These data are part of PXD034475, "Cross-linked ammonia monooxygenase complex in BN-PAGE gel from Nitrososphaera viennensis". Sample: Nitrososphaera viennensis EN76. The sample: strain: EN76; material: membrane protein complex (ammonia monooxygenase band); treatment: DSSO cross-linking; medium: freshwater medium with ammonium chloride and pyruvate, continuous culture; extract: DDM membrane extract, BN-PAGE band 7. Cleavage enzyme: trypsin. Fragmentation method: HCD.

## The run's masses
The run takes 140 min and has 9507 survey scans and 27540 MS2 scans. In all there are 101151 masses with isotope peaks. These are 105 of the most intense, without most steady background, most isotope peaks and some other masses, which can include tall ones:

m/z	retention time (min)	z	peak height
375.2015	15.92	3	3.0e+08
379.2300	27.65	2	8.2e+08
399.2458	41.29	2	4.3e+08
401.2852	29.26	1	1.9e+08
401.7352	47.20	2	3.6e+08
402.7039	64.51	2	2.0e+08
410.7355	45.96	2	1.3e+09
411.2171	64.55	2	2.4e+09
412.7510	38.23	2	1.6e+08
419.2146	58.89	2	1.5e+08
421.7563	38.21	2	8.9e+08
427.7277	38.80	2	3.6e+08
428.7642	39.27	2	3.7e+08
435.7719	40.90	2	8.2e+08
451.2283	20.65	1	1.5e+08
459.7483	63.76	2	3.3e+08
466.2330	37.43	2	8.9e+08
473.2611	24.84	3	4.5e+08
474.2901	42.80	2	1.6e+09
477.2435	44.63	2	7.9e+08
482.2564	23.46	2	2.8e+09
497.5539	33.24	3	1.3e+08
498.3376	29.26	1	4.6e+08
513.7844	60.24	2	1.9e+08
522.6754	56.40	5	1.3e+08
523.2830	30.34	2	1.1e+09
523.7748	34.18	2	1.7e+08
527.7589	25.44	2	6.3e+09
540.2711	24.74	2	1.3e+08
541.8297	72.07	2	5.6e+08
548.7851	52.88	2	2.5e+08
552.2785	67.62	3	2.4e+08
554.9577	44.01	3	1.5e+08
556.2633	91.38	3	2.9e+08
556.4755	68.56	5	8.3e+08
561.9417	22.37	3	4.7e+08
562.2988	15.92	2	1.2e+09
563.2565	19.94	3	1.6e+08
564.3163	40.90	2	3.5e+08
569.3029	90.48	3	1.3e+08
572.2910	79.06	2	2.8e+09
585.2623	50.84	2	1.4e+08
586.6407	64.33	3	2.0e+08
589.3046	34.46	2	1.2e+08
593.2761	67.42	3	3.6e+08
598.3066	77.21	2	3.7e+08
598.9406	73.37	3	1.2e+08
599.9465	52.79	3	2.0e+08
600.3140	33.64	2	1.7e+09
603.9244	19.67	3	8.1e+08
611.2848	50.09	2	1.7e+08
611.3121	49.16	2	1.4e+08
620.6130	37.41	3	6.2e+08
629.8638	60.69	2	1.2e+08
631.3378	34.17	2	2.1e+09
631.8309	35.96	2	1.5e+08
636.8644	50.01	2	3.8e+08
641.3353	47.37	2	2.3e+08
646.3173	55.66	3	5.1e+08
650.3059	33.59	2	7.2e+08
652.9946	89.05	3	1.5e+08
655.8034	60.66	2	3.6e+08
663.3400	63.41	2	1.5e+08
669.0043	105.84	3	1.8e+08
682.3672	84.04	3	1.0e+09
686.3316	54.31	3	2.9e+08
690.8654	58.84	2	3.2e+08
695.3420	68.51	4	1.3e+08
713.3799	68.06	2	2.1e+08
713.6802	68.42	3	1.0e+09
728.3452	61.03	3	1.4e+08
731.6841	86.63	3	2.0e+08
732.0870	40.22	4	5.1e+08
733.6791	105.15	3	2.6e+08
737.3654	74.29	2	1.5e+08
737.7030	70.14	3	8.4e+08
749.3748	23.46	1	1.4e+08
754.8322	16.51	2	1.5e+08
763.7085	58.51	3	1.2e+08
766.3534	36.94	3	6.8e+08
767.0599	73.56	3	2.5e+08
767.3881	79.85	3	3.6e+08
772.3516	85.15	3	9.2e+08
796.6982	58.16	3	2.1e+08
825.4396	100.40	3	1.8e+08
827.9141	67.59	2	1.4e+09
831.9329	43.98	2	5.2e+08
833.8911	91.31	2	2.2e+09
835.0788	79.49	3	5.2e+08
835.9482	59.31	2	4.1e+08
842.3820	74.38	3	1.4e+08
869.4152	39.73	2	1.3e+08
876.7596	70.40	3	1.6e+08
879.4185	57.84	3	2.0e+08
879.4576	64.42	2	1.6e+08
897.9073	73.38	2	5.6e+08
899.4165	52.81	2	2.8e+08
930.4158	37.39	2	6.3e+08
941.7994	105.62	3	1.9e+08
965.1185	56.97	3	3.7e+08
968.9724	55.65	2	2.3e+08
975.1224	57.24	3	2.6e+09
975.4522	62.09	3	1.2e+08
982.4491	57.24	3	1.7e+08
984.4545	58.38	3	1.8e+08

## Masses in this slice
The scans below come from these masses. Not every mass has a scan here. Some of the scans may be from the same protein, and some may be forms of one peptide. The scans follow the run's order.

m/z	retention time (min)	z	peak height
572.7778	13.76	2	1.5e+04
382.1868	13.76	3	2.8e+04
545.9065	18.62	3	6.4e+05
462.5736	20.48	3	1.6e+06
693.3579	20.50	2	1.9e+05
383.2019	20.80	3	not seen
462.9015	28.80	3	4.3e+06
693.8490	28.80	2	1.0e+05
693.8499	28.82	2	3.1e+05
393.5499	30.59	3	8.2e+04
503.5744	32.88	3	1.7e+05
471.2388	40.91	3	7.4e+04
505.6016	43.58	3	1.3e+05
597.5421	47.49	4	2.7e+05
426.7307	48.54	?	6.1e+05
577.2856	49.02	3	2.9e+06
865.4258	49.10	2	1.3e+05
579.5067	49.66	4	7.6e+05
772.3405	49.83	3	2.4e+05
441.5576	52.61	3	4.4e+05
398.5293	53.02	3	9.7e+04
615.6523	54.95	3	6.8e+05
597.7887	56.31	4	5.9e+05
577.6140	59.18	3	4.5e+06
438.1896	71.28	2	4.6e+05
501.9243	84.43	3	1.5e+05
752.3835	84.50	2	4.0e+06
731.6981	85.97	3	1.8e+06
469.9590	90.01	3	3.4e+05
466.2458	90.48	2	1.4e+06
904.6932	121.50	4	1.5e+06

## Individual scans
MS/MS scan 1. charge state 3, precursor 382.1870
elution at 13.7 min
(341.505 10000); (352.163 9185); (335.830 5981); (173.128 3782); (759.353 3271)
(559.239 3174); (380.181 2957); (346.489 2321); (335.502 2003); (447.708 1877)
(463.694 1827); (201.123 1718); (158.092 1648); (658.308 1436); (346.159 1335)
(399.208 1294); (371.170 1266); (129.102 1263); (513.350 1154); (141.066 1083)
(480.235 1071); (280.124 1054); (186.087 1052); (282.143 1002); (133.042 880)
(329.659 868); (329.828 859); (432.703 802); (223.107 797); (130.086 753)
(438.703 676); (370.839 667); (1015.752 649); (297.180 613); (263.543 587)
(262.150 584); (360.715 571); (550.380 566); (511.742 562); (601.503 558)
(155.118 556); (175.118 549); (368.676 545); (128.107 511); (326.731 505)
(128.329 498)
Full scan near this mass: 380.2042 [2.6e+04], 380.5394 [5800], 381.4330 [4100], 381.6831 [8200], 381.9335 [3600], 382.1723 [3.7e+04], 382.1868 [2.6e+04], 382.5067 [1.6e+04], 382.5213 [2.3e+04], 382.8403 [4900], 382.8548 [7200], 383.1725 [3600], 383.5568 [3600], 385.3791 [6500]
Marked peaks: y1 (175.118); y2 (262.150); y3 (399.208); y4 (559.239); y4^2+ (280.124); y5 (658.308); y5^2+ (329.659); y6 (759.353); y6^2+ (380.181); y8^2+ (480.235); b2 (186.087); a2 (158.092); imm(C(cam)) (133.042)
Call: NATVTVC[+57.0215]HSR
Confidence: confident, 99%
Next best: none

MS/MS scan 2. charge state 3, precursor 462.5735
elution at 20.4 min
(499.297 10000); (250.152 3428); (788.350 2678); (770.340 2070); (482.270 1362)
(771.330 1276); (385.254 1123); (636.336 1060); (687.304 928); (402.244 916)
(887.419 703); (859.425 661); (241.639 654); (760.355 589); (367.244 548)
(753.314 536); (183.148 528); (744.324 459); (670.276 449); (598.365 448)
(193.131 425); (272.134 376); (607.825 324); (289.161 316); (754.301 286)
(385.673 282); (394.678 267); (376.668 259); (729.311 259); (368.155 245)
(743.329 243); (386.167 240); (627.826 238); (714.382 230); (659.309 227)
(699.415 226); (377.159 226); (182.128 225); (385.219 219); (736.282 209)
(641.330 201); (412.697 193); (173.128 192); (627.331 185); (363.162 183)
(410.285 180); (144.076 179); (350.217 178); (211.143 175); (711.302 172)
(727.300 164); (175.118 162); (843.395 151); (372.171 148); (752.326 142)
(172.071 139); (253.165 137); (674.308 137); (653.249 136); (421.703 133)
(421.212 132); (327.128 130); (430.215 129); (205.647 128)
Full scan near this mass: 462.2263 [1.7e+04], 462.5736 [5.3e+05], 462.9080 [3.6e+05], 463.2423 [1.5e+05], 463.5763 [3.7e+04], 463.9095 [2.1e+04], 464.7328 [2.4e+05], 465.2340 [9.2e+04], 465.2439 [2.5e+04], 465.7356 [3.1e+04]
Marked peaks: y2 (289.161); y3 (402.244); y4 (499.297); y4^2+ (250.152); y5 (598.365); y6 (699.415); y10^2+ (607.825); y11^2+ (636.336); b2 (172.071); b6 (687.304); b7 (788.350); b7^2+ (394.678); b8 (887.419); b11^2+ (627.331); y2-NH3 (272.134); y3-NH3 (385.219); y4-NH3 (482.270); y4-NH3^2+ (241.639); y11-NH3^2+ (627.826); b6-NH3 (670.276); b7-H2O (770.340); b7-NH3 (771.330); b7-H2O^2+ (385.673); b7-NH3^2+ (386.167); a2 (144.076); a6 (659.309); a7 (760.355); a8 (859.425); int(PI-CO) (183.148); int(PI) (211.143); int(PIR) (367.244)
Call: NGTREETVPIRN
Confidence: confident, 99%
Next best: none

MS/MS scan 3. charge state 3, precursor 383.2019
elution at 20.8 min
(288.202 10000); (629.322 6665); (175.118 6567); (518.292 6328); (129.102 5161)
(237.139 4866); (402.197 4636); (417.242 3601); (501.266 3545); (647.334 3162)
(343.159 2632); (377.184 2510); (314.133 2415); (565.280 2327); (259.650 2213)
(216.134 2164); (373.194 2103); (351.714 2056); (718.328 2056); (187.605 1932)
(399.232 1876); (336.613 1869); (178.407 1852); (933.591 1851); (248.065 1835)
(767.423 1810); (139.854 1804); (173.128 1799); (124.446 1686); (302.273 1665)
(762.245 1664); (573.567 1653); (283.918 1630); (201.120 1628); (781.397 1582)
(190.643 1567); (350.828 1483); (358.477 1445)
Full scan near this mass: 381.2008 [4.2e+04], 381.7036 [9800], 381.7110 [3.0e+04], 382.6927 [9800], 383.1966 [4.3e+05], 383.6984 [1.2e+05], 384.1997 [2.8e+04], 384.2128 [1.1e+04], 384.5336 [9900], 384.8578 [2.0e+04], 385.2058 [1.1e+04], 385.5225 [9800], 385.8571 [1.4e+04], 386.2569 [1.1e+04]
Marked peaks: y1 (175.118); y2 (288.202); y3 (417.242); y4 (518.292); y4^2+ (259.650); y5 (647.334); b2 (216.134); b4 (402.197); b5 (501.266); y3-H2O (399.232); y5-H2O (629.322); b3-NH3 (314.133)
Call: SKDAVETEIR
Confidence: confident, 99%
Next best: none

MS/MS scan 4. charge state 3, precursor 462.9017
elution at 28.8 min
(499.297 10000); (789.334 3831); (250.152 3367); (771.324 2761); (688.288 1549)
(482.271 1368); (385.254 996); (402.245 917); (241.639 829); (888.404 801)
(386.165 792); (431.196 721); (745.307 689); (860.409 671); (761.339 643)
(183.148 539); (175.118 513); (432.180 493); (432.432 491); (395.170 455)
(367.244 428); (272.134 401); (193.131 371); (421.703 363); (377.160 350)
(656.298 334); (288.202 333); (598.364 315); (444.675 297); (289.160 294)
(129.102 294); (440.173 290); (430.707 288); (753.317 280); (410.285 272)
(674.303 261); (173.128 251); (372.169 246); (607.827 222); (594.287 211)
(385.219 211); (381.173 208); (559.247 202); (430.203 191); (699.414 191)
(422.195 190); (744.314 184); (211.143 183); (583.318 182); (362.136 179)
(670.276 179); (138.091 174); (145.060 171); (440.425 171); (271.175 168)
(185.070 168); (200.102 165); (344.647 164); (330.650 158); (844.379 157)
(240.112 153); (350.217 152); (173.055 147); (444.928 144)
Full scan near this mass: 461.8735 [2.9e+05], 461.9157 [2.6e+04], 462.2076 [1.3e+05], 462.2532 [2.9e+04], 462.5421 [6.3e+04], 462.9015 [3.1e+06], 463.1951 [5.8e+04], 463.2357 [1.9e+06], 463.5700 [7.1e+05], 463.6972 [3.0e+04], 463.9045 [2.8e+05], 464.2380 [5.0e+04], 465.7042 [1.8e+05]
Against scan 2, this peptide measures about 0.98 Da heavier. Recurring here: scan 2's y2, y3, y4, y4^2+, y5, y6 and y10^2+. Shifted by that mass, divided by the ion's charge: scan 2's b2 to 173.055, b6 to 688.288, b7 to 789.334, b7^2+ to 395.170, b8 to 888.404.
Marked peaks: y2 (289.160); y3 (402.245); y4 (499.297); y4^2+ (250.152); y5 (598.364); y6 (699.414); y10^2+ (607.827); b2 (173.055); b4 (430.203); b5 (559.247); b6 (688.288); b6^2+ (344.647); b7 (789.334); b7^2+ (395.170); b8 (888.404); y2-NH3 (272.134); y3-NH3 (385.219); y4-NH3 (482.271); y4-NH3^2+ (241.639); b6-H2O (670.276); b7-H2O (771.324); b7-H2O^2+ (386.165); a2 (145.060); a7 (761.339); a8 (860.409); int(PI-CO) (183.148); int(PI) (211.143); int(PIR) (367.244)
Call: N[+0.9840]GTREETVPIRN
Confidence: confident, 98%
Next best: none

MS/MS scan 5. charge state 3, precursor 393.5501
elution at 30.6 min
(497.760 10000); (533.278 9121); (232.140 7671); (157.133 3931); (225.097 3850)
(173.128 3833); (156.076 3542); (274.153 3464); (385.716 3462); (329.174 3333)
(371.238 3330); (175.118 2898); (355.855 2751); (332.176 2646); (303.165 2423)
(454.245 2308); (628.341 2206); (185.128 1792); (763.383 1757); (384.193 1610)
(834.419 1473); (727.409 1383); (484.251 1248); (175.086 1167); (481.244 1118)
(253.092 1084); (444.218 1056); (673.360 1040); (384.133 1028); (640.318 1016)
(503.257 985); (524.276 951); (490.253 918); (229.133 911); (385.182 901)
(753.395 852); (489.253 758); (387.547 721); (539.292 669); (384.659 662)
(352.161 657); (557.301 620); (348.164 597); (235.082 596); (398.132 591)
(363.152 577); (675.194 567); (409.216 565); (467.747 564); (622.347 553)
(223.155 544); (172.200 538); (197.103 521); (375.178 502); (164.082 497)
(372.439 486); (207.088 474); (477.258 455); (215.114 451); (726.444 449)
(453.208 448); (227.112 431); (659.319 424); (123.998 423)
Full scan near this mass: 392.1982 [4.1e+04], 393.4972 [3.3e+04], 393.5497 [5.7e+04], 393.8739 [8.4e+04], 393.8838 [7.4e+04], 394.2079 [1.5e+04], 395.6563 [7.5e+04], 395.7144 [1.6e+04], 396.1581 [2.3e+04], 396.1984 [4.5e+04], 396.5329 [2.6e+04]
Marked peaks: y1 (175.118); y2 (232.140); y4 (444.218); y6^2+ (329.174); y7^2+ (385.716); y8^2+ (454.245); y8^3+ (303.165); y9^2+ (497.760); y9^3+ (332.176); y10^2+ (533.278); y10^3+ (355.855); b2 (185.128); b4 (409.216); y2-NH3 (215.114); y6-NH3 (640.318); y7-NH3 (753.395); y9-NH3^2+ (489.253); y10-H2O^2+ (524.276); a2 (157.133); p-H2O^3+ (387.547); int(SH-CO) (197.103); int(SH-H2O) (207.088); int(SH) (225.097)
Call: LASHLGRPDGR
Confidence: confident, 99%
Next best: none

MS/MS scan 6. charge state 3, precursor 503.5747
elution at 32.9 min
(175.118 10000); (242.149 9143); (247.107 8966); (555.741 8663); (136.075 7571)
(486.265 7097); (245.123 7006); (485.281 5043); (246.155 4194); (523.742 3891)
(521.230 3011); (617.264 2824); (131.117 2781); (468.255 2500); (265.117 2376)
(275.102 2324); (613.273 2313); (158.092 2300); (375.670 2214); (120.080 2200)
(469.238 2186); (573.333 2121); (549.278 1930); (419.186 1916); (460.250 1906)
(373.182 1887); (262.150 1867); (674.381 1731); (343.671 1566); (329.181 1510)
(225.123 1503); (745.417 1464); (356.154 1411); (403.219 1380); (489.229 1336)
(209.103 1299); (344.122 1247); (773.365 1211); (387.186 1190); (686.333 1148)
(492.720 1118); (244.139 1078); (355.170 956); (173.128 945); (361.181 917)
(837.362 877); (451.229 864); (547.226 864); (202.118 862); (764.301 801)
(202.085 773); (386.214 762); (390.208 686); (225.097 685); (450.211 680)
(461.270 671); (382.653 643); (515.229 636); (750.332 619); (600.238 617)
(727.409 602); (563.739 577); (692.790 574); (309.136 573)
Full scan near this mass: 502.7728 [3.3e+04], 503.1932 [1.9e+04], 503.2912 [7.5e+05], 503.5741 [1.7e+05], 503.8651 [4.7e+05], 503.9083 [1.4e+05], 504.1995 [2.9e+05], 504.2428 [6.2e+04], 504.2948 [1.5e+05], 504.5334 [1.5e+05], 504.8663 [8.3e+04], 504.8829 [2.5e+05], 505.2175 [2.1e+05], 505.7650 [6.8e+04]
Marked peaks: y1 (175.118); y2 (246.155); y3 (361.181); y4 (460.250); y5 (573.333); y6 (674.381); y7 (745.417); y13^2+ (686.333); b2 (209.103); b6 (617.264); b6^2+ (309.136); b7 (764.301); b7^2+ (382.653); y1-NH3 (158.092); y6-NH3^2+ (329.181); y7-H2O (727.409); imm(Y) (136.075)
Call: HASTYGM[+15.9949]ATLVDAR
Confidence: confident, 99%
Next best: none

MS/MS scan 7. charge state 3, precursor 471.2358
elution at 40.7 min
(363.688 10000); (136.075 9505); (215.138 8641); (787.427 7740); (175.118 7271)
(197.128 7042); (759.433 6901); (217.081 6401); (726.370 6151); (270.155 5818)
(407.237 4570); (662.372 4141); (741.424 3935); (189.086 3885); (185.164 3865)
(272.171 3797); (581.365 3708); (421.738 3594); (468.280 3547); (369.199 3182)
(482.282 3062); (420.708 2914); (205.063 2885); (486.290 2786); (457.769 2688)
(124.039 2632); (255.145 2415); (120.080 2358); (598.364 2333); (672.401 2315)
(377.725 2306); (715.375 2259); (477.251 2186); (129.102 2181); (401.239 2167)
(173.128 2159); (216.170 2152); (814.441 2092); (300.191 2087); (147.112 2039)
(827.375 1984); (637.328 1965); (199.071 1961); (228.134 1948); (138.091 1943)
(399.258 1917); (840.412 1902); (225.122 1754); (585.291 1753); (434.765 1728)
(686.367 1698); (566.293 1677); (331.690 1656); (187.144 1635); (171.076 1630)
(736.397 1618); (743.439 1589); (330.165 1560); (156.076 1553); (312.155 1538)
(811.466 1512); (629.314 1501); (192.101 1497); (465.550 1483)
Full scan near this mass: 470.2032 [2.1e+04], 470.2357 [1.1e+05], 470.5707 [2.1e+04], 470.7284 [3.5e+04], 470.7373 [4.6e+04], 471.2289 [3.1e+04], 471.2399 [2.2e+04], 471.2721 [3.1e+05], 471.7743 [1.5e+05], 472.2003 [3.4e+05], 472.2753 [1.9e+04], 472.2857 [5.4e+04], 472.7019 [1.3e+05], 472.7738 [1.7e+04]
Marked peaks: y1 (175.118); y3 (369.199); y4 (482.282); y5 (629.314); y6 (726.370); y6^2+ (363.688); y7 (840.412); y7^2+ (420.708); y8^2+ (477.251); y10^2+ (585.291); b3 (330.165); y6-CH4SO (662.372); y6-CH4SO^2+ (331.690); b2-H2O (225.122); b3-H2O (312.155); a2 (215.138)
Call: ELSEINPM[+15.9949]LGHR
Confidence: confident, 99%
Next best: none

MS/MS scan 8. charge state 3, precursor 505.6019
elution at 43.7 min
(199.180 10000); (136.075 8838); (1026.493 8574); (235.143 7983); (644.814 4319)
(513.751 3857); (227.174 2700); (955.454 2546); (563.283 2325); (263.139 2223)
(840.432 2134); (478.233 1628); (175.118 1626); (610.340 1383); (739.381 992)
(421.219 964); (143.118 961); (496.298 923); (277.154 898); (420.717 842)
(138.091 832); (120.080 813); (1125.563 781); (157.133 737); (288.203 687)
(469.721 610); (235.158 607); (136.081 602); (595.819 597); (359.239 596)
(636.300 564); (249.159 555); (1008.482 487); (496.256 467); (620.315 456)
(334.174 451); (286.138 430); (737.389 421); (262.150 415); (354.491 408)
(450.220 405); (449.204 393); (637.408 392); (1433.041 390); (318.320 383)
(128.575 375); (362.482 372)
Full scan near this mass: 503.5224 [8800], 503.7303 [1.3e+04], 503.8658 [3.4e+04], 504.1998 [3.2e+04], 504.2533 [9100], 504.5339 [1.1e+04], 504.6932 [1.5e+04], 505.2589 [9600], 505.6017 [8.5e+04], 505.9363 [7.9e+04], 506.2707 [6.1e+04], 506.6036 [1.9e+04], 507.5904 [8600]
Marked peaks: y1 (175.118); y2 (288.203); y3 (359.239); y4 (496.298); y5 (610.340); y6 (739.381); y7 (840.432); y7^2+ (420.717); y8 (955.454); y8^2+ (478.233); y9 (1026.493); y9^2+ (513.751); y10 (1125.563); y10^2+ (563.283); y11^2+ (644.814); b2 (227.174); y8-NH3^2+ (469.721); y9-H2O (1008.482); y11-NH3^2+ (636.300); a2 (199.180); int(YV-CO) (235.143); int(IY-CO) (249.159); int(YV) (263.139); int(IY) (277.154); int(VAD) (286.138); int(YVA) (334.174); int(YVAD) (449.204); imm(Y) (136.075)
Call: IIYVADTENHALR
Confidence: confident, 99%
Next best: none

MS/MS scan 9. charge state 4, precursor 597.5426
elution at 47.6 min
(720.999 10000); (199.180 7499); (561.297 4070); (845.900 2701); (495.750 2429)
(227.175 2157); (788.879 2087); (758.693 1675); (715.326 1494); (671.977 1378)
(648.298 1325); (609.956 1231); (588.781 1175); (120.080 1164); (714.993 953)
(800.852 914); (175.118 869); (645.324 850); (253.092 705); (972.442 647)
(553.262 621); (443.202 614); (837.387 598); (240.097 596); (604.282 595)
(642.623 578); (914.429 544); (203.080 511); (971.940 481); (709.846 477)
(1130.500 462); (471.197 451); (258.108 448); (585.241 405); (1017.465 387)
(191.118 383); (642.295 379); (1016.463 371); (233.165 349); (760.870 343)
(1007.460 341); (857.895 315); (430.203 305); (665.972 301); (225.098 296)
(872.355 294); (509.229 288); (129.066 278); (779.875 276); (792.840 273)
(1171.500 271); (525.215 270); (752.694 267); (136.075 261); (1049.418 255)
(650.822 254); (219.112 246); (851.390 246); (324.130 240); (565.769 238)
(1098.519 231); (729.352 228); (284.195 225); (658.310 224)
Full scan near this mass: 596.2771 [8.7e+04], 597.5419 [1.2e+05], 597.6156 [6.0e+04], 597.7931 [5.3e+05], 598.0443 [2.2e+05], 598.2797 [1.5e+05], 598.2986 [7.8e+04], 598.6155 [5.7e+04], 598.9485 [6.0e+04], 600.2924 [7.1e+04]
Marked peaks: y1 (175.118); y5 (561.297); y9^2+ (495.750); y10^2+ (553.262); y11^2+ (588.781); y12^2+ (645.324); y13^2+ (709.846); y15^2+ (788.879); y16^2+ (845.900); y17^2+ (914.429); y17^3+ (609.956); y18^2+ (971.940); y18^3+ (648.298); y19^2+ (1007.460); y19^3+ (671.977); y20^3+ (720.999); y21^3+ (758.693); b2 (227.175); b10 (1098.519); y6-H2O (658.310); y15-H2O^2+ (779.875); y16-NH3^2+ (837.387); a2 (199.180); int(FA-CO) (191.118); int(FA) (219.112); int(DH-CO) (225.098); int(DH) (253.092); int(ADH) (324.130); int(DSAR) (430.203); int(FADH) (471.197); imm(F) (120.080); y18^2+ M+1 (972.442)
Call: IIFADHNGTEIADSARDPSTTR
Confidence: confident, 99%
Next best: none

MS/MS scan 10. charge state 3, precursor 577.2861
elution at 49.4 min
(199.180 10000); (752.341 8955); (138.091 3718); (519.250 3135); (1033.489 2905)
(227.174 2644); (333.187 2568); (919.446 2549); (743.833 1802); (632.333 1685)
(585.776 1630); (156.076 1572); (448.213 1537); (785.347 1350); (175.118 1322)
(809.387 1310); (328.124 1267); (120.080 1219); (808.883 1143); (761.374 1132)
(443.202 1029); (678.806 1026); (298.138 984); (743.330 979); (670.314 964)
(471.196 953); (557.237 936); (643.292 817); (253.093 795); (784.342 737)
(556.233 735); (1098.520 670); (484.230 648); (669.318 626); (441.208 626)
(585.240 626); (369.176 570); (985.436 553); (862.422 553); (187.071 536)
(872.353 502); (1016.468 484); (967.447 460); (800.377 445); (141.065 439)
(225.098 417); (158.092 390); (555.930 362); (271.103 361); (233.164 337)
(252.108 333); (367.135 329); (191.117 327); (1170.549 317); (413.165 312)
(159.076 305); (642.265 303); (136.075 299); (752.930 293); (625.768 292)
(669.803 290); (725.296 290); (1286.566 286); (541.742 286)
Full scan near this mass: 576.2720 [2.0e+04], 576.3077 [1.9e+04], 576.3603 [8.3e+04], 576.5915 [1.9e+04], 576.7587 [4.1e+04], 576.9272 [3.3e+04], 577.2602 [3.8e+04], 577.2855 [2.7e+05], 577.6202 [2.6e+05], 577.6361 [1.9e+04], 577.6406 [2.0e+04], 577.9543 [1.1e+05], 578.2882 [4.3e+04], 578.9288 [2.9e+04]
Against scan 9, this peptide measures about 657.30 Da lighter. Shared peaks include scan 9's b2, b10 and y1. Shifted by that mass, divided by the ion's charge: that scan's y17^2+ to 585.776 (y11^2+ here), y18^2+ to 643.292 (y12^2+ here), y19^2+ to 678.806 (y13^2+ here).
Marked peaks: y1 (175.118); y3 (333.187); y4 (448.213); y5 (519.250); y6 (632.333); y7 (761.374); y8 (862.422); y9 (919.446); y10 (1033.489); y11 (1170.549); y11^2+ (585.776); y12^2+ (643.292); y13^2+ (678.806); y14^2+ (752.341); y15^2+ (808.883); b2 (227.174); b10 (1098.520); y1-NH3 (158.092); y10-NH3 (1016.468); y13-H2O^2+ (669.803); y14-H2O^2+ (743.330); y14-NH3^2+ (743.833); y15-NH3^2+ (800.377); a2 (199.180); int(GT-H2O) (141.065); int(GT) (159.076); int(AD) (187.071); int(DH-CO) (225.098); int(HN) (252.108); int(DH) (253.093); int(DHN) (367.135); int(FADH) (471.196); imm(F) (120.080); y15^2+ M+1 (809.387)
Call: IIFADHNGTEIADSAR
Confidence: confident, 99%
Next best: none

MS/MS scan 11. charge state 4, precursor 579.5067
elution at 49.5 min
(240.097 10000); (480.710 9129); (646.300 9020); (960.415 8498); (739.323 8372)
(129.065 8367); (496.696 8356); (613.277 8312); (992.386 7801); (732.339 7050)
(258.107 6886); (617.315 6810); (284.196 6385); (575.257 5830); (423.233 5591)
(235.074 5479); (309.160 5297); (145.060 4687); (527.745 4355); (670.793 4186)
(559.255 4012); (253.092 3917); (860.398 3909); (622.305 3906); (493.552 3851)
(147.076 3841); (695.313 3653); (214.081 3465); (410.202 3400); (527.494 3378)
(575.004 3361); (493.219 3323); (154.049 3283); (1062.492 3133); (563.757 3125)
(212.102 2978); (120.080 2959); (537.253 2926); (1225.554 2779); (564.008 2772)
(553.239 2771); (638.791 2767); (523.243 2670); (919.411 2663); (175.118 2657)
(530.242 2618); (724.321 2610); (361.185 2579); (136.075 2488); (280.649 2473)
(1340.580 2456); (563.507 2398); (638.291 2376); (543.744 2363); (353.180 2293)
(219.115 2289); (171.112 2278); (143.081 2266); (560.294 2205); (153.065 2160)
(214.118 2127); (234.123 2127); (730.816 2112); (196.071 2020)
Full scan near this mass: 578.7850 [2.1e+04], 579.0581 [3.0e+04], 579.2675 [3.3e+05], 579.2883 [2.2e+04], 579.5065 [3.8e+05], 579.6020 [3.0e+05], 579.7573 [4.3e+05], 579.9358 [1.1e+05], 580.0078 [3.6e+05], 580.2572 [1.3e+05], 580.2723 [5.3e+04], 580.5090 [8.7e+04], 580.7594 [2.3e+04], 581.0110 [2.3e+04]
Marked peaks: y1 (175.118); y3 (423.233); y4 (560.294); y4^2+ (280.649); y5 (617.315); y5^2+ (309.160); y6 (732.339); y7 (860.398); y9 (1062.492); y10 (1225.554); y10^2+ (613.277); y11 (1340.580); y11^2+ (670.793); y12^3+ (493.219); y14^3+ (575.257); y15^2+ (919.411); y16^3+ (646.300); y17^3+ (695.313); y18^3+ (724.321); b2 (145.060); y12-NH3^2+ (730.816); b3-H2O (214.081); p-CH4SO^4+ (563.507); p-H2O^4+ (575.004); int(VN) (214.118); int(SM[+15.9949]) (235.074); int(HD) (253.092); int(VNF) (361.185); imm(F) (120.080); imm(Y) (136.075); y12^3+ M+1 (493.552); p-CH4SO^4+ M+1 (563.757); p-CH4SO^4+ M+2 (564.008)
Call: GSSM[+15.9949]VNFVHDYTTQDGHTFR
Confidence: confident, 99%
Next best: none

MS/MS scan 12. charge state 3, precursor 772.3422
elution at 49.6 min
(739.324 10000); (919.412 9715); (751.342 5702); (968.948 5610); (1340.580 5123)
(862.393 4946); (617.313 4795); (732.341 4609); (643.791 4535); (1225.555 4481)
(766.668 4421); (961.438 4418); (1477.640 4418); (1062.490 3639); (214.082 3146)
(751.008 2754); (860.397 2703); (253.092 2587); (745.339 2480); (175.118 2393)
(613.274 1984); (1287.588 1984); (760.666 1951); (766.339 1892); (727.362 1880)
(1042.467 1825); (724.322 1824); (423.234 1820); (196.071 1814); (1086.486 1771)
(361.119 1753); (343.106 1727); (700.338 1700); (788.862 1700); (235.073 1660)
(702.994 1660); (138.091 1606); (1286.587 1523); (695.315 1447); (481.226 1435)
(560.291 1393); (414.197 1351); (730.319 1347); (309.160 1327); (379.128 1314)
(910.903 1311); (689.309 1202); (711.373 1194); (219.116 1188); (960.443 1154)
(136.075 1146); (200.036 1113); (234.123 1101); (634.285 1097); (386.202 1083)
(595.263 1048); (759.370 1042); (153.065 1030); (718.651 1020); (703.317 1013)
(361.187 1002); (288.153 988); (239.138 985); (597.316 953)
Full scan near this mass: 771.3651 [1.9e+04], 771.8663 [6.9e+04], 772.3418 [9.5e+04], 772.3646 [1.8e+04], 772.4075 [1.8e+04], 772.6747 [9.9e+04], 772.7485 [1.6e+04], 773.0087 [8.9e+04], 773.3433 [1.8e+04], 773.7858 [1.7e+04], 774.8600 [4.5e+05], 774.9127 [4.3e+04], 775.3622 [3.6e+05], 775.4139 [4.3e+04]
Same neutral mass as scan 11, in a different charge state and at about the same time. Recurring here: that scan's y6, y7, y9, y10, y11, y15^2+, y17^3+ and y18^3+.
Marked peaks: y1 (175.118); y3 (423.234); y4 (560.291); y5 (617.313); y5^2+ (309.160); y6 (732.341); y7 (860.397); y8 (961.438); y8^2+ (481.226); y9 (1062.490); y10 (1225.555); y11 (1340.580); y12 (1477.640); y12^2+ (739.324); y13^2+ (788.862); y14^2+ (862.393); y15^2+ (919.412); y16^2+ (968.948); y17^2+ (1042.467); y17^3+ (695.315); y18^3+ (724.322); b4 (379.128); y12-H2O^2+ (730.319); y15-NH3^2+ (910.903); y16-NH3^2+ (960.443); b3-H2O (214.082); b4-H2O (361.119); b5-CH4SO (414.197); p-CH4SO^3+ (751.008); p-H2O^3+ (766.339); p-NH3^3+ (766.668); int(SM[+15.9949]) (235.073); int(HD) (253.092); int(VNF) (361.187); imm(Y) (136.075); p-CH4SO^3+ M+1 (751.342)
Call: GSSM[+15.9949]VNFVHDYTTQDGHTFR
Confidence: confident, 99%
Next best: none

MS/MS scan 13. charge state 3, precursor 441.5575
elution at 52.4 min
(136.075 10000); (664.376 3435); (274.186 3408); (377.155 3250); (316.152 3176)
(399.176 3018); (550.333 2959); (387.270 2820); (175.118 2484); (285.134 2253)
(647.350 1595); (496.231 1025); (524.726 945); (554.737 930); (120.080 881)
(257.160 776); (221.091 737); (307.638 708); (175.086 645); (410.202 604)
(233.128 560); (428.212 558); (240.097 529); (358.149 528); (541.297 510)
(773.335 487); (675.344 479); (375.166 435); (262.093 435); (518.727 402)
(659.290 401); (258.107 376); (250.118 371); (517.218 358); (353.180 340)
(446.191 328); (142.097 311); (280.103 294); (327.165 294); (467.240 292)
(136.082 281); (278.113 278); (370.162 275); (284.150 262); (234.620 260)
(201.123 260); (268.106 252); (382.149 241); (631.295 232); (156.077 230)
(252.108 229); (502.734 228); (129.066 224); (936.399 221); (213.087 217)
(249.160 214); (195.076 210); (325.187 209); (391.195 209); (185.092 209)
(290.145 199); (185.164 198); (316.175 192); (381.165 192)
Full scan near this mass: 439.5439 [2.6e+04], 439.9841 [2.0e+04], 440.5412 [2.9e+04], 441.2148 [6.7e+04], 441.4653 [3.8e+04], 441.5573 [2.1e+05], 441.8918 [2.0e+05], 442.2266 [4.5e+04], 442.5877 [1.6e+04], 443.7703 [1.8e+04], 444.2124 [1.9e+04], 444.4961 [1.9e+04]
Marked peaks: y1 (175.118); y2 (274.186); y3 (387.270); y4 (550.333); y5 (664.376); b2 (285.134); b3 (399.176); b4 (496.231); b5 (659.290); b6 (773.335); b7 (936.399); y2-NH3 (257.160); y5-NH3 (647.350); b3-H2O (381.165); b3-NH3 (382.149); a5 (631.295); int(YN-CO) (250.118); int(HN) (252.108); int(YN) (278.113); int(NPY) (375.166); int(NYL) (391.195); imm(F) (120.080); imm(Y) (136.075)
Call: FHNPYNYLVR
Confidence: confident, 99%
Next best: none

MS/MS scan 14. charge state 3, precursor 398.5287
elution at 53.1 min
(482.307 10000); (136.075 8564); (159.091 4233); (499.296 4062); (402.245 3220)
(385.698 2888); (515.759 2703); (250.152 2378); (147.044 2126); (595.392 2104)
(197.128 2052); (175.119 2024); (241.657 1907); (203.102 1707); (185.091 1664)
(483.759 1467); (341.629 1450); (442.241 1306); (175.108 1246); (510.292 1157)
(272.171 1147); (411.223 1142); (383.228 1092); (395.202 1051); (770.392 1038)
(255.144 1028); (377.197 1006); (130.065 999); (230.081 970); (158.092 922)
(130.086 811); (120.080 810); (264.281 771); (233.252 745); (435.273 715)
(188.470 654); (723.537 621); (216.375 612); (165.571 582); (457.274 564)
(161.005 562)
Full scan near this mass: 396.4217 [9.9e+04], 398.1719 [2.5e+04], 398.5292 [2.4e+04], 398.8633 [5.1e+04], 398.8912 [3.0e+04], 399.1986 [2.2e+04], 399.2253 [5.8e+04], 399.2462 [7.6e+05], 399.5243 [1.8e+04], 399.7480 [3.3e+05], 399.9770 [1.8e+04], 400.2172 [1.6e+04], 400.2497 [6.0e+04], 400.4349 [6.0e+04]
Marked peaks: y1 (175.119); y3 (435.273); y6 (770.392); y6^2+ (385.698); y7^2+ (442.241); y8^2+ (515.759); y1-NH3 (158.092); y8-CH4SO^2+ (483.759); p-CH4SO^3+ (377.197); imm(F) (120.080); imm(Y) (136.075)
Call: YM[+15.9949]IHT[-18.0106]DLFR
Confidence: tentative, 60%
Next best: YM[+15.9949]IHTD[-18.0106]LFR [doubtful, 25%]
The fragments leave the site open.

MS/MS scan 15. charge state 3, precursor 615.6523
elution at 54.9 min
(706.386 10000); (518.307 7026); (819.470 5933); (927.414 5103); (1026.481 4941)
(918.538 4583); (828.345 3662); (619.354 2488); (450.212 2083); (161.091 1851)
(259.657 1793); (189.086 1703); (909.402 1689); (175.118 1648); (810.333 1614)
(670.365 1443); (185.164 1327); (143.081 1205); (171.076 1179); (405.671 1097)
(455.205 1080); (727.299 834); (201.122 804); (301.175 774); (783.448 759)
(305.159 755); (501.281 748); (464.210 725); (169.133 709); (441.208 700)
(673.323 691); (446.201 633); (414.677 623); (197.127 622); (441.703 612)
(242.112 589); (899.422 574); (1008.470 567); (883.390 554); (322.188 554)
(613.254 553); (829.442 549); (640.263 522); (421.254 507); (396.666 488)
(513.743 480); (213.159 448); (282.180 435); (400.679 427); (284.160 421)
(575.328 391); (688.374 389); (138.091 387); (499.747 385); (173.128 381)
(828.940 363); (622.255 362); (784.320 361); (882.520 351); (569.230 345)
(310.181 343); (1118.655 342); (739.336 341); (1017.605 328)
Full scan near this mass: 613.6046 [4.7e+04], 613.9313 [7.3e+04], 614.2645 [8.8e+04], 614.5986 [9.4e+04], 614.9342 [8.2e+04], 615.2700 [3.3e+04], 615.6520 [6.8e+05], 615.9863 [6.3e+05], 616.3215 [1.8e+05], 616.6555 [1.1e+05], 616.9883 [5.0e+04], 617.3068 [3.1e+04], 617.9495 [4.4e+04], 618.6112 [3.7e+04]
Marked peaks: y1 (175.118); y2 (322.188); y3 (421.254); y4 (518.307); y4^2+ (259.657); y5 (619.354); y5^2+ (310.181); y6 (706.386); y7 (819.470); y8 (918.538); y9 (1017.605); y10 (1118.655); y15^2+ (828.940); b2 (189.086); b6 (613.254); b7 (727.299); b8 (828.345); b8^2+ (414.677); b9 (927.414); b9^2+ (464.210); b10 (1026.481); b10^2+ (513.743); y2-NH3 (305.159); y4-NH3 (501.281); y5-H2O^2+ (301.175); y6-H2O (688.374); b2-H2O (171.076); b3-H2O (242.112); b8-H2O (810.333); b8-H2O^2+ (405.671); b9-H2O (909.402); b9-H2O^2+ (455.205); b10-H2O (1008.470); a2 (161.091); a9 (899.422); int(PV-CO) (169.133); int(TV-CO) (173.128); int(VI-CO) (185.164); int(PV) (197.127); int(TV) (201.122); int(VI) (213.159); y15^2+ M+1 (829.442)
Call: STATDHNTVVISTPVFR
Confidence: confident, 99%
Next best: none

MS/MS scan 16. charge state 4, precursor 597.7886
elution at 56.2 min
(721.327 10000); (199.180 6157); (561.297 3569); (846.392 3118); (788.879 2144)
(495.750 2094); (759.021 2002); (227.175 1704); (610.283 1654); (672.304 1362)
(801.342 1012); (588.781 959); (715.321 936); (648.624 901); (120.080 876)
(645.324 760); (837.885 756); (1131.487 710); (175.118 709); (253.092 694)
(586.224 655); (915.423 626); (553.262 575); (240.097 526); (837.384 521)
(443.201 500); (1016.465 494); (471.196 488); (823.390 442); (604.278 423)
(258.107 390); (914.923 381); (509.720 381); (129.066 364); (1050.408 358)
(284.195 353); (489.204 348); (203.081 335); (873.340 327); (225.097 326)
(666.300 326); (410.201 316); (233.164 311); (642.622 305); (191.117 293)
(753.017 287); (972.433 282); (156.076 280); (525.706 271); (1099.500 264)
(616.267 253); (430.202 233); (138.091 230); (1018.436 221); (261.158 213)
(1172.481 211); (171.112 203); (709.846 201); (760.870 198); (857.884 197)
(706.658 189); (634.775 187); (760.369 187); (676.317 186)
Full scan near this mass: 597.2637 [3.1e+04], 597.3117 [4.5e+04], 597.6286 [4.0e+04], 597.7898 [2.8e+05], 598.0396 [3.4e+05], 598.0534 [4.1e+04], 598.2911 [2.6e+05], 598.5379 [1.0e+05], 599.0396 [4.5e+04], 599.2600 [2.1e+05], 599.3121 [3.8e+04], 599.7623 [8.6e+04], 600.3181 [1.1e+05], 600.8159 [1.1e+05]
Against scan 9, the neutral mass is about 0.98 Da heavier. Recurring here: scan 9's y1, y5, y9^2+, y10^2+, y11^2+, y12^2+, y13^2+ and y15^2+. Moved by the same mass, divided by the ion's charge: that scan's b10 to 1099.500, y16^2+ to 846.392, y17^2+ to 914.923, y17^3+ to 610.283, y18^2+ to 972.433.
Marked peaks: y1 (175.118); y5 (561.297); y9^2+ (495.750); y10^2+ (553.262); y11^2+ (588.781); y12^2+ (645.324); y13^2+ (709.846); y14^2+ (760.369); y15^2+ (788.879); y16^2+ (846.392); y17^2+ (914.923); y17^3+ (610.283); y18^2+ (972.433); y18^3+ (648.624); y19^3+ (672.304); y20^3+ (721.327); y21^3+ (759.021); b2 (227.175); b10 (1099.500); y16-H2O^2+ (837.384); y16-NH3^2+ (837.885); a2 (199.180); int(DH-CO) (225.097); int(IF-CO) (233.164); int(DH) (253.092); int(IF) (261.158); int(DSAR) (430.202); int(FADH) (471.196); imm(F) (120.080); y14^2+ M+1 (760.870); y17^2+ M+1 (915.423)
Call: IIFADHN[+0.9840]GTEIADSARDPSTTR
Confidence: confident, 99%
Next best: none

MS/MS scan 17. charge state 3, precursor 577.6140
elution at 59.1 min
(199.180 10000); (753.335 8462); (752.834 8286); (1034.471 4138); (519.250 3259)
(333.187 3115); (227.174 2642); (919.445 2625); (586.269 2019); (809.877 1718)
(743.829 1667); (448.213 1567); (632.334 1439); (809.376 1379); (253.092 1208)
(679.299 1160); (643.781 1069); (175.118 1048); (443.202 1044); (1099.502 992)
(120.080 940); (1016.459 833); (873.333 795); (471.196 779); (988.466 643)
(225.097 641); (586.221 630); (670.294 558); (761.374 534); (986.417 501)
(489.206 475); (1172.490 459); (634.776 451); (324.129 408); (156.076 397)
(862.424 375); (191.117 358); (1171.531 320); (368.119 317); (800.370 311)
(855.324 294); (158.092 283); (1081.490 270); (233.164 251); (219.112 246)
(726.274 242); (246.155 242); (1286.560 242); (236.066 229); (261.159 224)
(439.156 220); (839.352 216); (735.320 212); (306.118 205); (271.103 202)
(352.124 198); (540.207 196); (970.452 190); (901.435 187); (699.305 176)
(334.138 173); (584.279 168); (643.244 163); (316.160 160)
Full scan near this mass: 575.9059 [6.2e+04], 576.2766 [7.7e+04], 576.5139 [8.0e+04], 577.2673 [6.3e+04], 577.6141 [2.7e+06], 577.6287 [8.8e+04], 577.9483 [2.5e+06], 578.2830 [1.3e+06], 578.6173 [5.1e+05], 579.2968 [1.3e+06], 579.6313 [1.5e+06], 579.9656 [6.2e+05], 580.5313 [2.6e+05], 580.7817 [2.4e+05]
Against scan 10, the neutral mass is about 0.98 Da heavier. The peaks in common include scan 10's y1, y3, y4, y5, y6, y7, y8 and y9. Shifted by that mass, divided by the ion's charge: that scan's b10 to 1099.502, y10 to 1034.471, y11 to 1171.531, y11^2+ to 586.269, y12^2+ to 643.781.
Marked peaks: y1 (175.118); y2 (246.155); y3 (333.187); y4 (448.213); y5 (519.250); y6 (632.334); y7 (761.374); y8 (862.424); y9 (919.445); y10 (1034.471); y11 (1171.531); y11^2+ (586.269); y12 (1286.560); y12^2+ (643.781); y13^2+ (679.299); y14^2+ (752.834); y15^2+ (809.376); b2 (227.174); b9 (970.452); b10 (1099.502); y1-NH3 (158.092); y3-NH3 (316.160); y9-H2O (901.435); y10-H2O (1016.459); y12-H2O^2+ (634.776); y13-H2O^2+ (670.294); y14-H2O^2+ (743.829); y15-H2O^2+ (800.370); b10-H2O (1081.490); a2 (199.180); int(FA-CO) (191.117); int(FA) (219.112); int(DH-CO) (225.097); int(IF-CO) (233.164); int(DH) (253.092); int(IF) (261.159); int(ADH) (324.129); int(FAD) (334.138); int(DHN[+0.9840]) (368.119); int(ADHN[+0.9840]) (439.156); int(FADH) (471.196); imm(F) (120.080); y14^2+ M+1 (753.335); y15^2+ M+1 (809.877)
Call: IIFADHN[+0.9840]GTEIADSAR
Confidence: confident, 99%
Next best: none

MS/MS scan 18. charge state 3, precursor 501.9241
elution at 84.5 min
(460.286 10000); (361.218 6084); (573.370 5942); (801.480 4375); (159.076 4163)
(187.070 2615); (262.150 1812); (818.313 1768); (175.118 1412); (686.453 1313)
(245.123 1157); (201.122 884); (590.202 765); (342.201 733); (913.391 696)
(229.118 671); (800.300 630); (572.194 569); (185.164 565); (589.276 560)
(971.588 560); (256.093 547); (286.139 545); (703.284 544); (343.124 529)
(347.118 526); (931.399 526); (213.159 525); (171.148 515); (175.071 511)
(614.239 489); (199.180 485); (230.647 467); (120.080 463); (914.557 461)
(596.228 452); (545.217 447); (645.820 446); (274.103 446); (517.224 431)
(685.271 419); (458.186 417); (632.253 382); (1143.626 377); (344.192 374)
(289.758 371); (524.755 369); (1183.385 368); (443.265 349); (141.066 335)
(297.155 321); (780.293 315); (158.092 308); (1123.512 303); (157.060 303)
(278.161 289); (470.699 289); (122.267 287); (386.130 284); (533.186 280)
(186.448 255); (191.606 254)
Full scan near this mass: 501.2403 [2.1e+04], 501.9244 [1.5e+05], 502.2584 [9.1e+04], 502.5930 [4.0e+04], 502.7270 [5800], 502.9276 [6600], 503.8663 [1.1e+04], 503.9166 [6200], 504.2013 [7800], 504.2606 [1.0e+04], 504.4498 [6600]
Marked peaks: y1 (175.118); y2 (262.150); y3 (361.218); y4 (460.286); y4^2+ (230.647); y5 (573.370); y6 (686.453); y7 (801.480); y8 (914.557); y9 (971.588); y11 (1143.626); b2 (187.070); b3 (274.103); b6 (533.186); b7 (590.202); b8 (703.284); b9 (818.313); b10 (931.399); y1-NH3 (158.092); y2-NH3 (245.123); y3-NH3 (344.192); b3-H2O (256.093); b4-H2O (343.124); b7-H2O (572.194); b8-H2O (685.271); b9-H2O (800.300); b10-H2O (913.391); a2 (159.076); int(SS-H2O) (157.060); int(SS) (175.071); int(LV-CO) (185.164); int(ID-CO) (201.122); int(LV) (213.159); int(ID) (229.118); int(DGI) (286.139); int(IDL) (342.201); int(SSGD) (347.118)
Call: DASSGDGIDLLVVSR
Confidence: confident, 99%
Next best: none

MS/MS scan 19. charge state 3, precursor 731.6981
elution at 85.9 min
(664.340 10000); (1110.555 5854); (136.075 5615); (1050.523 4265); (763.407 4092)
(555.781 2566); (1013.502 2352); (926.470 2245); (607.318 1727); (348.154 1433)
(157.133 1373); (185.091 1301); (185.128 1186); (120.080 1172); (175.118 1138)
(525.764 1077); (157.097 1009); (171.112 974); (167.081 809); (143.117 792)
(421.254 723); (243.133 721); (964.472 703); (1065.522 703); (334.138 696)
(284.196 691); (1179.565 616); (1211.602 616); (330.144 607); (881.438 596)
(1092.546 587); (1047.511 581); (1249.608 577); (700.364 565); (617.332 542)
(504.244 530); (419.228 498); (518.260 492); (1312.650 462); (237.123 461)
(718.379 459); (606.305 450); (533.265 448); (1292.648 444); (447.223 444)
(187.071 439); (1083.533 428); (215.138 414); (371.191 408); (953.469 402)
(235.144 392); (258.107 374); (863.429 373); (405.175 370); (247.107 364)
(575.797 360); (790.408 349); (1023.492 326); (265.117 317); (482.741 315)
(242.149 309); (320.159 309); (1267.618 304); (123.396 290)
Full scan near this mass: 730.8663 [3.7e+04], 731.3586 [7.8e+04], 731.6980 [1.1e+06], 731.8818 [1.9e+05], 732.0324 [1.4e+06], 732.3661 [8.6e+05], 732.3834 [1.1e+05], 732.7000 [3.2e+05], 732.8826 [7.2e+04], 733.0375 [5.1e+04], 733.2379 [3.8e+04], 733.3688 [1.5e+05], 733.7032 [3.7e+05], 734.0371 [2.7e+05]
Marked peaks: y1 (175.118); y3 (421.254); y5 (607.318); y6 (664.340); y7 (763.407); y8 (926.470); y9 (1013.502); y10 (1110.555); y10^2+ (555.781); y11 (1211.602); y11^2+ (606.305); y12 (1312.650); b2 (185.128); b3 (242.149); b4 (371.191); b5 (518.260); b6 (617.332); b7 (718.379); b8 (881.438); b10 (1083.533); b12 (1267.618); y4-NH3 (533.265); y10-H2O (1092.546); b7-H2O (700.364); b8-H2O (863.429); b9-H2O (964.472); b10-H2O (1065.522); b12-H2O (1249.608); a2 (157.133); int(VG) (157.097); int(PS-H2O) (167.081); int(PS) (185.091); int(GE) (187.071); int(TY-CO) (237.123); int(TY-H2O) (247.107); int(AGE) (258.107); int(TY) (265.117); int(YVG) (320.159); int(PSY-H2O) (330.144); int(GEF) (334.138); int(PSY) (348.154); int(AGEF) (405.175); int(PSYV) (447.223); int(PSYVG) (504.244); imm(F) (120.080); imm(Y) (136.075)
Call: LAGEFVTYTTPSYVGGEFVR
Confidence: confident, 99%
Next best: none

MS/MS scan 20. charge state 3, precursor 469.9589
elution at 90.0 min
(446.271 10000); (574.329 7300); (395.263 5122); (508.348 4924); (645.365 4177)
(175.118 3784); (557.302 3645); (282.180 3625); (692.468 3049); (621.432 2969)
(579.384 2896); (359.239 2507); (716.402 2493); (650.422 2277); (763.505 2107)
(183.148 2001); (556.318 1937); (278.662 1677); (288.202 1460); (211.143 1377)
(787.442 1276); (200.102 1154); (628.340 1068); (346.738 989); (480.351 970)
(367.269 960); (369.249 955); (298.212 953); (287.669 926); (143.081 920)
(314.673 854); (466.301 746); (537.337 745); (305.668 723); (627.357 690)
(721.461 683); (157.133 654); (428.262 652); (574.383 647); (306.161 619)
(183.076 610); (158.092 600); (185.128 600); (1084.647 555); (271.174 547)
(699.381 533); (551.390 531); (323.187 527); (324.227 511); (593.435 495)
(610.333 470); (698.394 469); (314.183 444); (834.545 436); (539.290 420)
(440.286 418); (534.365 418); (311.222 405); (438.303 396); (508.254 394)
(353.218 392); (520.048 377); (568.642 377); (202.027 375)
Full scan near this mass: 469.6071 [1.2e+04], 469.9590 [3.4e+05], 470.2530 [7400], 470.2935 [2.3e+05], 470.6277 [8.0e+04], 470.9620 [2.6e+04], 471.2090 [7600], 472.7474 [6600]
Marked peaks: y1 (175.118); y2 (288.202); y3 (359.239); y4 (446.271); y5 (574.329); y5^2+ (287.669); y6 (645.365); y6^2+ (323.187); y7 (716.402); y8 (787.442); y11 (1084.647); b2 (211.143); b3 (324.227); b4 (395.263); b5 (508.348); b6 (621.432); b7 (692.468); b8 (763.505); b9 (834.545); y1-NH3 (158.092); y2-NH3 (271.174); y4-H2O (428.262); y5-H2O (556.318); y5-NH3 (557.302); y5-H2O^2+ (278.662); y6-H2O (627.357); y6-NH3 (628.340); y6-H2O^2+ (314.183); y6-NH3^2+ (314.673); y7-H2O (698.394); y7-NH3 (699.381); a2 (183.148); a4 (367.269); a5 (480.351); a6 (593.435); int(AA) (143.081); int(IA-CO) (157.133); int(IA) (185.128); int(AQ) (200.102); int(PIA) (282.180); int(IAI) (298.212); int(AILA) (369.249); int(PIAILA) (579.384)
Call: IPIAILAAAQSAIR
Confidence: confident, 99%
Next best: none

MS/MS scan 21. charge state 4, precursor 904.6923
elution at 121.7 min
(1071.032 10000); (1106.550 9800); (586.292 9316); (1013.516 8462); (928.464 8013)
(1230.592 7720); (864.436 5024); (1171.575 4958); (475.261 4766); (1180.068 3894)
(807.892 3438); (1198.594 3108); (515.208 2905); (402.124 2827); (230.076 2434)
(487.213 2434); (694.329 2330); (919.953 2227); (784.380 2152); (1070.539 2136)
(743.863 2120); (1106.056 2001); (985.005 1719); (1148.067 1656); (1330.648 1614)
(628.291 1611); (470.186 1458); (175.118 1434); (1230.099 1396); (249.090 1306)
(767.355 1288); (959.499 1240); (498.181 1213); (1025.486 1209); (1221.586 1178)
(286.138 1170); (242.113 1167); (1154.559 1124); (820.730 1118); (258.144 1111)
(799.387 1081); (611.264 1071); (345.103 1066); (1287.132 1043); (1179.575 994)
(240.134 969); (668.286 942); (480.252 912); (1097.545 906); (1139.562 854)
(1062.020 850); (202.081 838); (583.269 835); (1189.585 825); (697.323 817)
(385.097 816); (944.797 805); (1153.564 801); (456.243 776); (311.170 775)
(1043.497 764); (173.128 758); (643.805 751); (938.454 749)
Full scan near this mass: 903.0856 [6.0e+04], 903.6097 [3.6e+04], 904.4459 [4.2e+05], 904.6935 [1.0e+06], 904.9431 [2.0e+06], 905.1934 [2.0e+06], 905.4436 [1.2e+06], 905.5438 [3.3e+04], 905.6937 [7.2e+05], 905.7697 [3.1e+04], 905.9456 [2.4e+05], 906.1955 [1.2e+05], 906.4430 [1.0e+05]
Marked peaks: -
Call: unknown
A peptide near this m/z would explain some peaks: NDDGLLGVTASITM[+15.9949]ANGIQLQVTDPDRNVDTAQR (4+), giving y1 (175.118); b2 (230.076); b3 (345.103); b4 (402.124); y4 (475.261); b5 (515.208); b6 (628.291); b8 (784.380); y8 (959.499); b11 (1043.497); y10 (1171.575)

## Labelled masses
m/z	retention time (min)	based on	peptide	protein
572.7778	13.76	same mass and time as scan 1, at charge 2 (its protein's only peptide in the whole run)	NATVTVC[+57.0215]HSR	folD (rests on one peptide)
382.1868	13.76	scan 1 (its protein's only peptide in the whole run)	NATVTVC[+57.0215]HSR	folD (rests on one peptide)
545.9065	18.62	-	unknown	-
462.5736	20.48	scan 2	NGTREETVPIRN	psmB1
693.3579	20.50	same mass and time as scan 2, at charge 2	NGTREETVPIRN	psmB1
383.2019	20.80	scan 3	SKDAVETEIR	Putative Patatin-like phospholipase (A0A060HL95)
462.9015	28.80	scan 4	N[+0.9840]GTREETVPIRN	psmB1
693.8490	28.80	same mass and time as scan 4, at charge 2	N[+0.9840]GTREETVPIRN	psmB1
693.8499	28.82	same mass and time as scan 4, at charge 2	N[+0.9840]GTREETVPIRN	psmB1
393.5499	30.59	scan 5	LASHLGRPDGR	pgk
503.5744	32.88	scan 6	HASTYGM[+15.9949]ATLVDAR	pgk
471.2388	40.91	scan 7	ELSEINPM[+15.9949]LGHR	ppdK
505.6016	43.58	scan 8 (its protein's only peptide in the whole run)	IIYVADTENHALR	resA (rests on one peptide)
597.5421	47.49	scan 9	IIFADHNGTEIADSARDPSTTR	Putative sensor protein (A0A060HFL5)
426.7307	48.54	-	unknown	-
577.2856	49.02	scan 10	IIFADHNGTEIADSAR	Putative sensor protein (A0A060HFL5)
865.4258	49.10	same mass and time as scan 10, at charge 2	IIFADHNGTEIADSAR	Putative sensor protein (A0A060HFL5)
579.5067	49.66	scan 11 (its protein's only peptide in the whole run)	GSSM[+15.9949]VNFVHDYTTQDGHTFR	rps3ae (rests on one peptide)
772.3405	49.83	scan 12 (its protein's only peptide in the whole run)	GSSM[+15.9949]VNFVHDYTTQDGHTFR	rps3ae (rests on one peptide)
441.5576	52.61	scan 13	FHNPYNYLVR	Putative Patatin-like phospholipase (A0A060HL95)
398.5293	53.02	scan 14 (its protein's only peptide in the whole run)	YM[+15.9949]IHT[-18.0106]DLFR (site uncertain)	nuoH (rests on one peptide)
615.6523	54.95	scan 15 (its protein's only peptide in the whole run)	STATDHNTVVISTPVFR	histidine kinase (A0A060HLN9) (rests on one peptide)
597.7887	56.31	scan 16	IIFADHN[+0.9840]GTEIADSARDPSTTR	Putative sensor protein (A0A060HFL5)
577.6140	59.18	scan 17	IIFADHN[+0.9840]GTEIADSAR	Putative sensor protein (A0A060HFL5)
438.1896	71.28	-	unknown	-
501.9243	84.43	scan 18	DASSGDGIDLLVVSR	psmB1
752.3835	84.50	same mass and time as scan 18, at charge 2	DASSGDGIDLLVVSR	psmB1
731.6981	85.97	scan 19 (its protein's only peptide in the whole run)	LAGEFVTYTTPSYVGGEFVR	Uncharacterized protein family UPF0104 (A0A060HHK7) (rests on one peptide)
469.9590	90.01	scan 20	IPIAILAAAQSAIR	ppdK
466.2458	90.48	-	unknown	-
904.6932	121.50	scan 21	unknown	-

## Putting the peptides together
- Scans 2, 4 and 18: 2 peptides of Proteasome subunit beta (psmB1, A0A060HGL0). These scans cover residues 174-200 of its 200 residues.
- Scans 3 and 13: 2 peptides of Putative Patatin-like phospholipase (NVIE_001780, A0A060HL95). These scans cover residues 209-218 and 465-474 of its 547 residues.
- Scans 5 and 6: 2 peptides of Phosphoglycerate kinase (pgk, A0A060HG26). These scans cover residues 59-69 and 159-172 of its 402 residues.
- Scans 7 and 20: 2 peptides of pyruvate, phosphate dikinase (ppdK, A0A060HQ59). These scans cover residues 662-673 and 867-880 of its 892 residues.
- Scans 9, 10, 16 and 17: 2 peptides of Putative sensor protein (NVIE_001950, A0A060HFL5). These scans cover residues 203-224 of its 279 residues.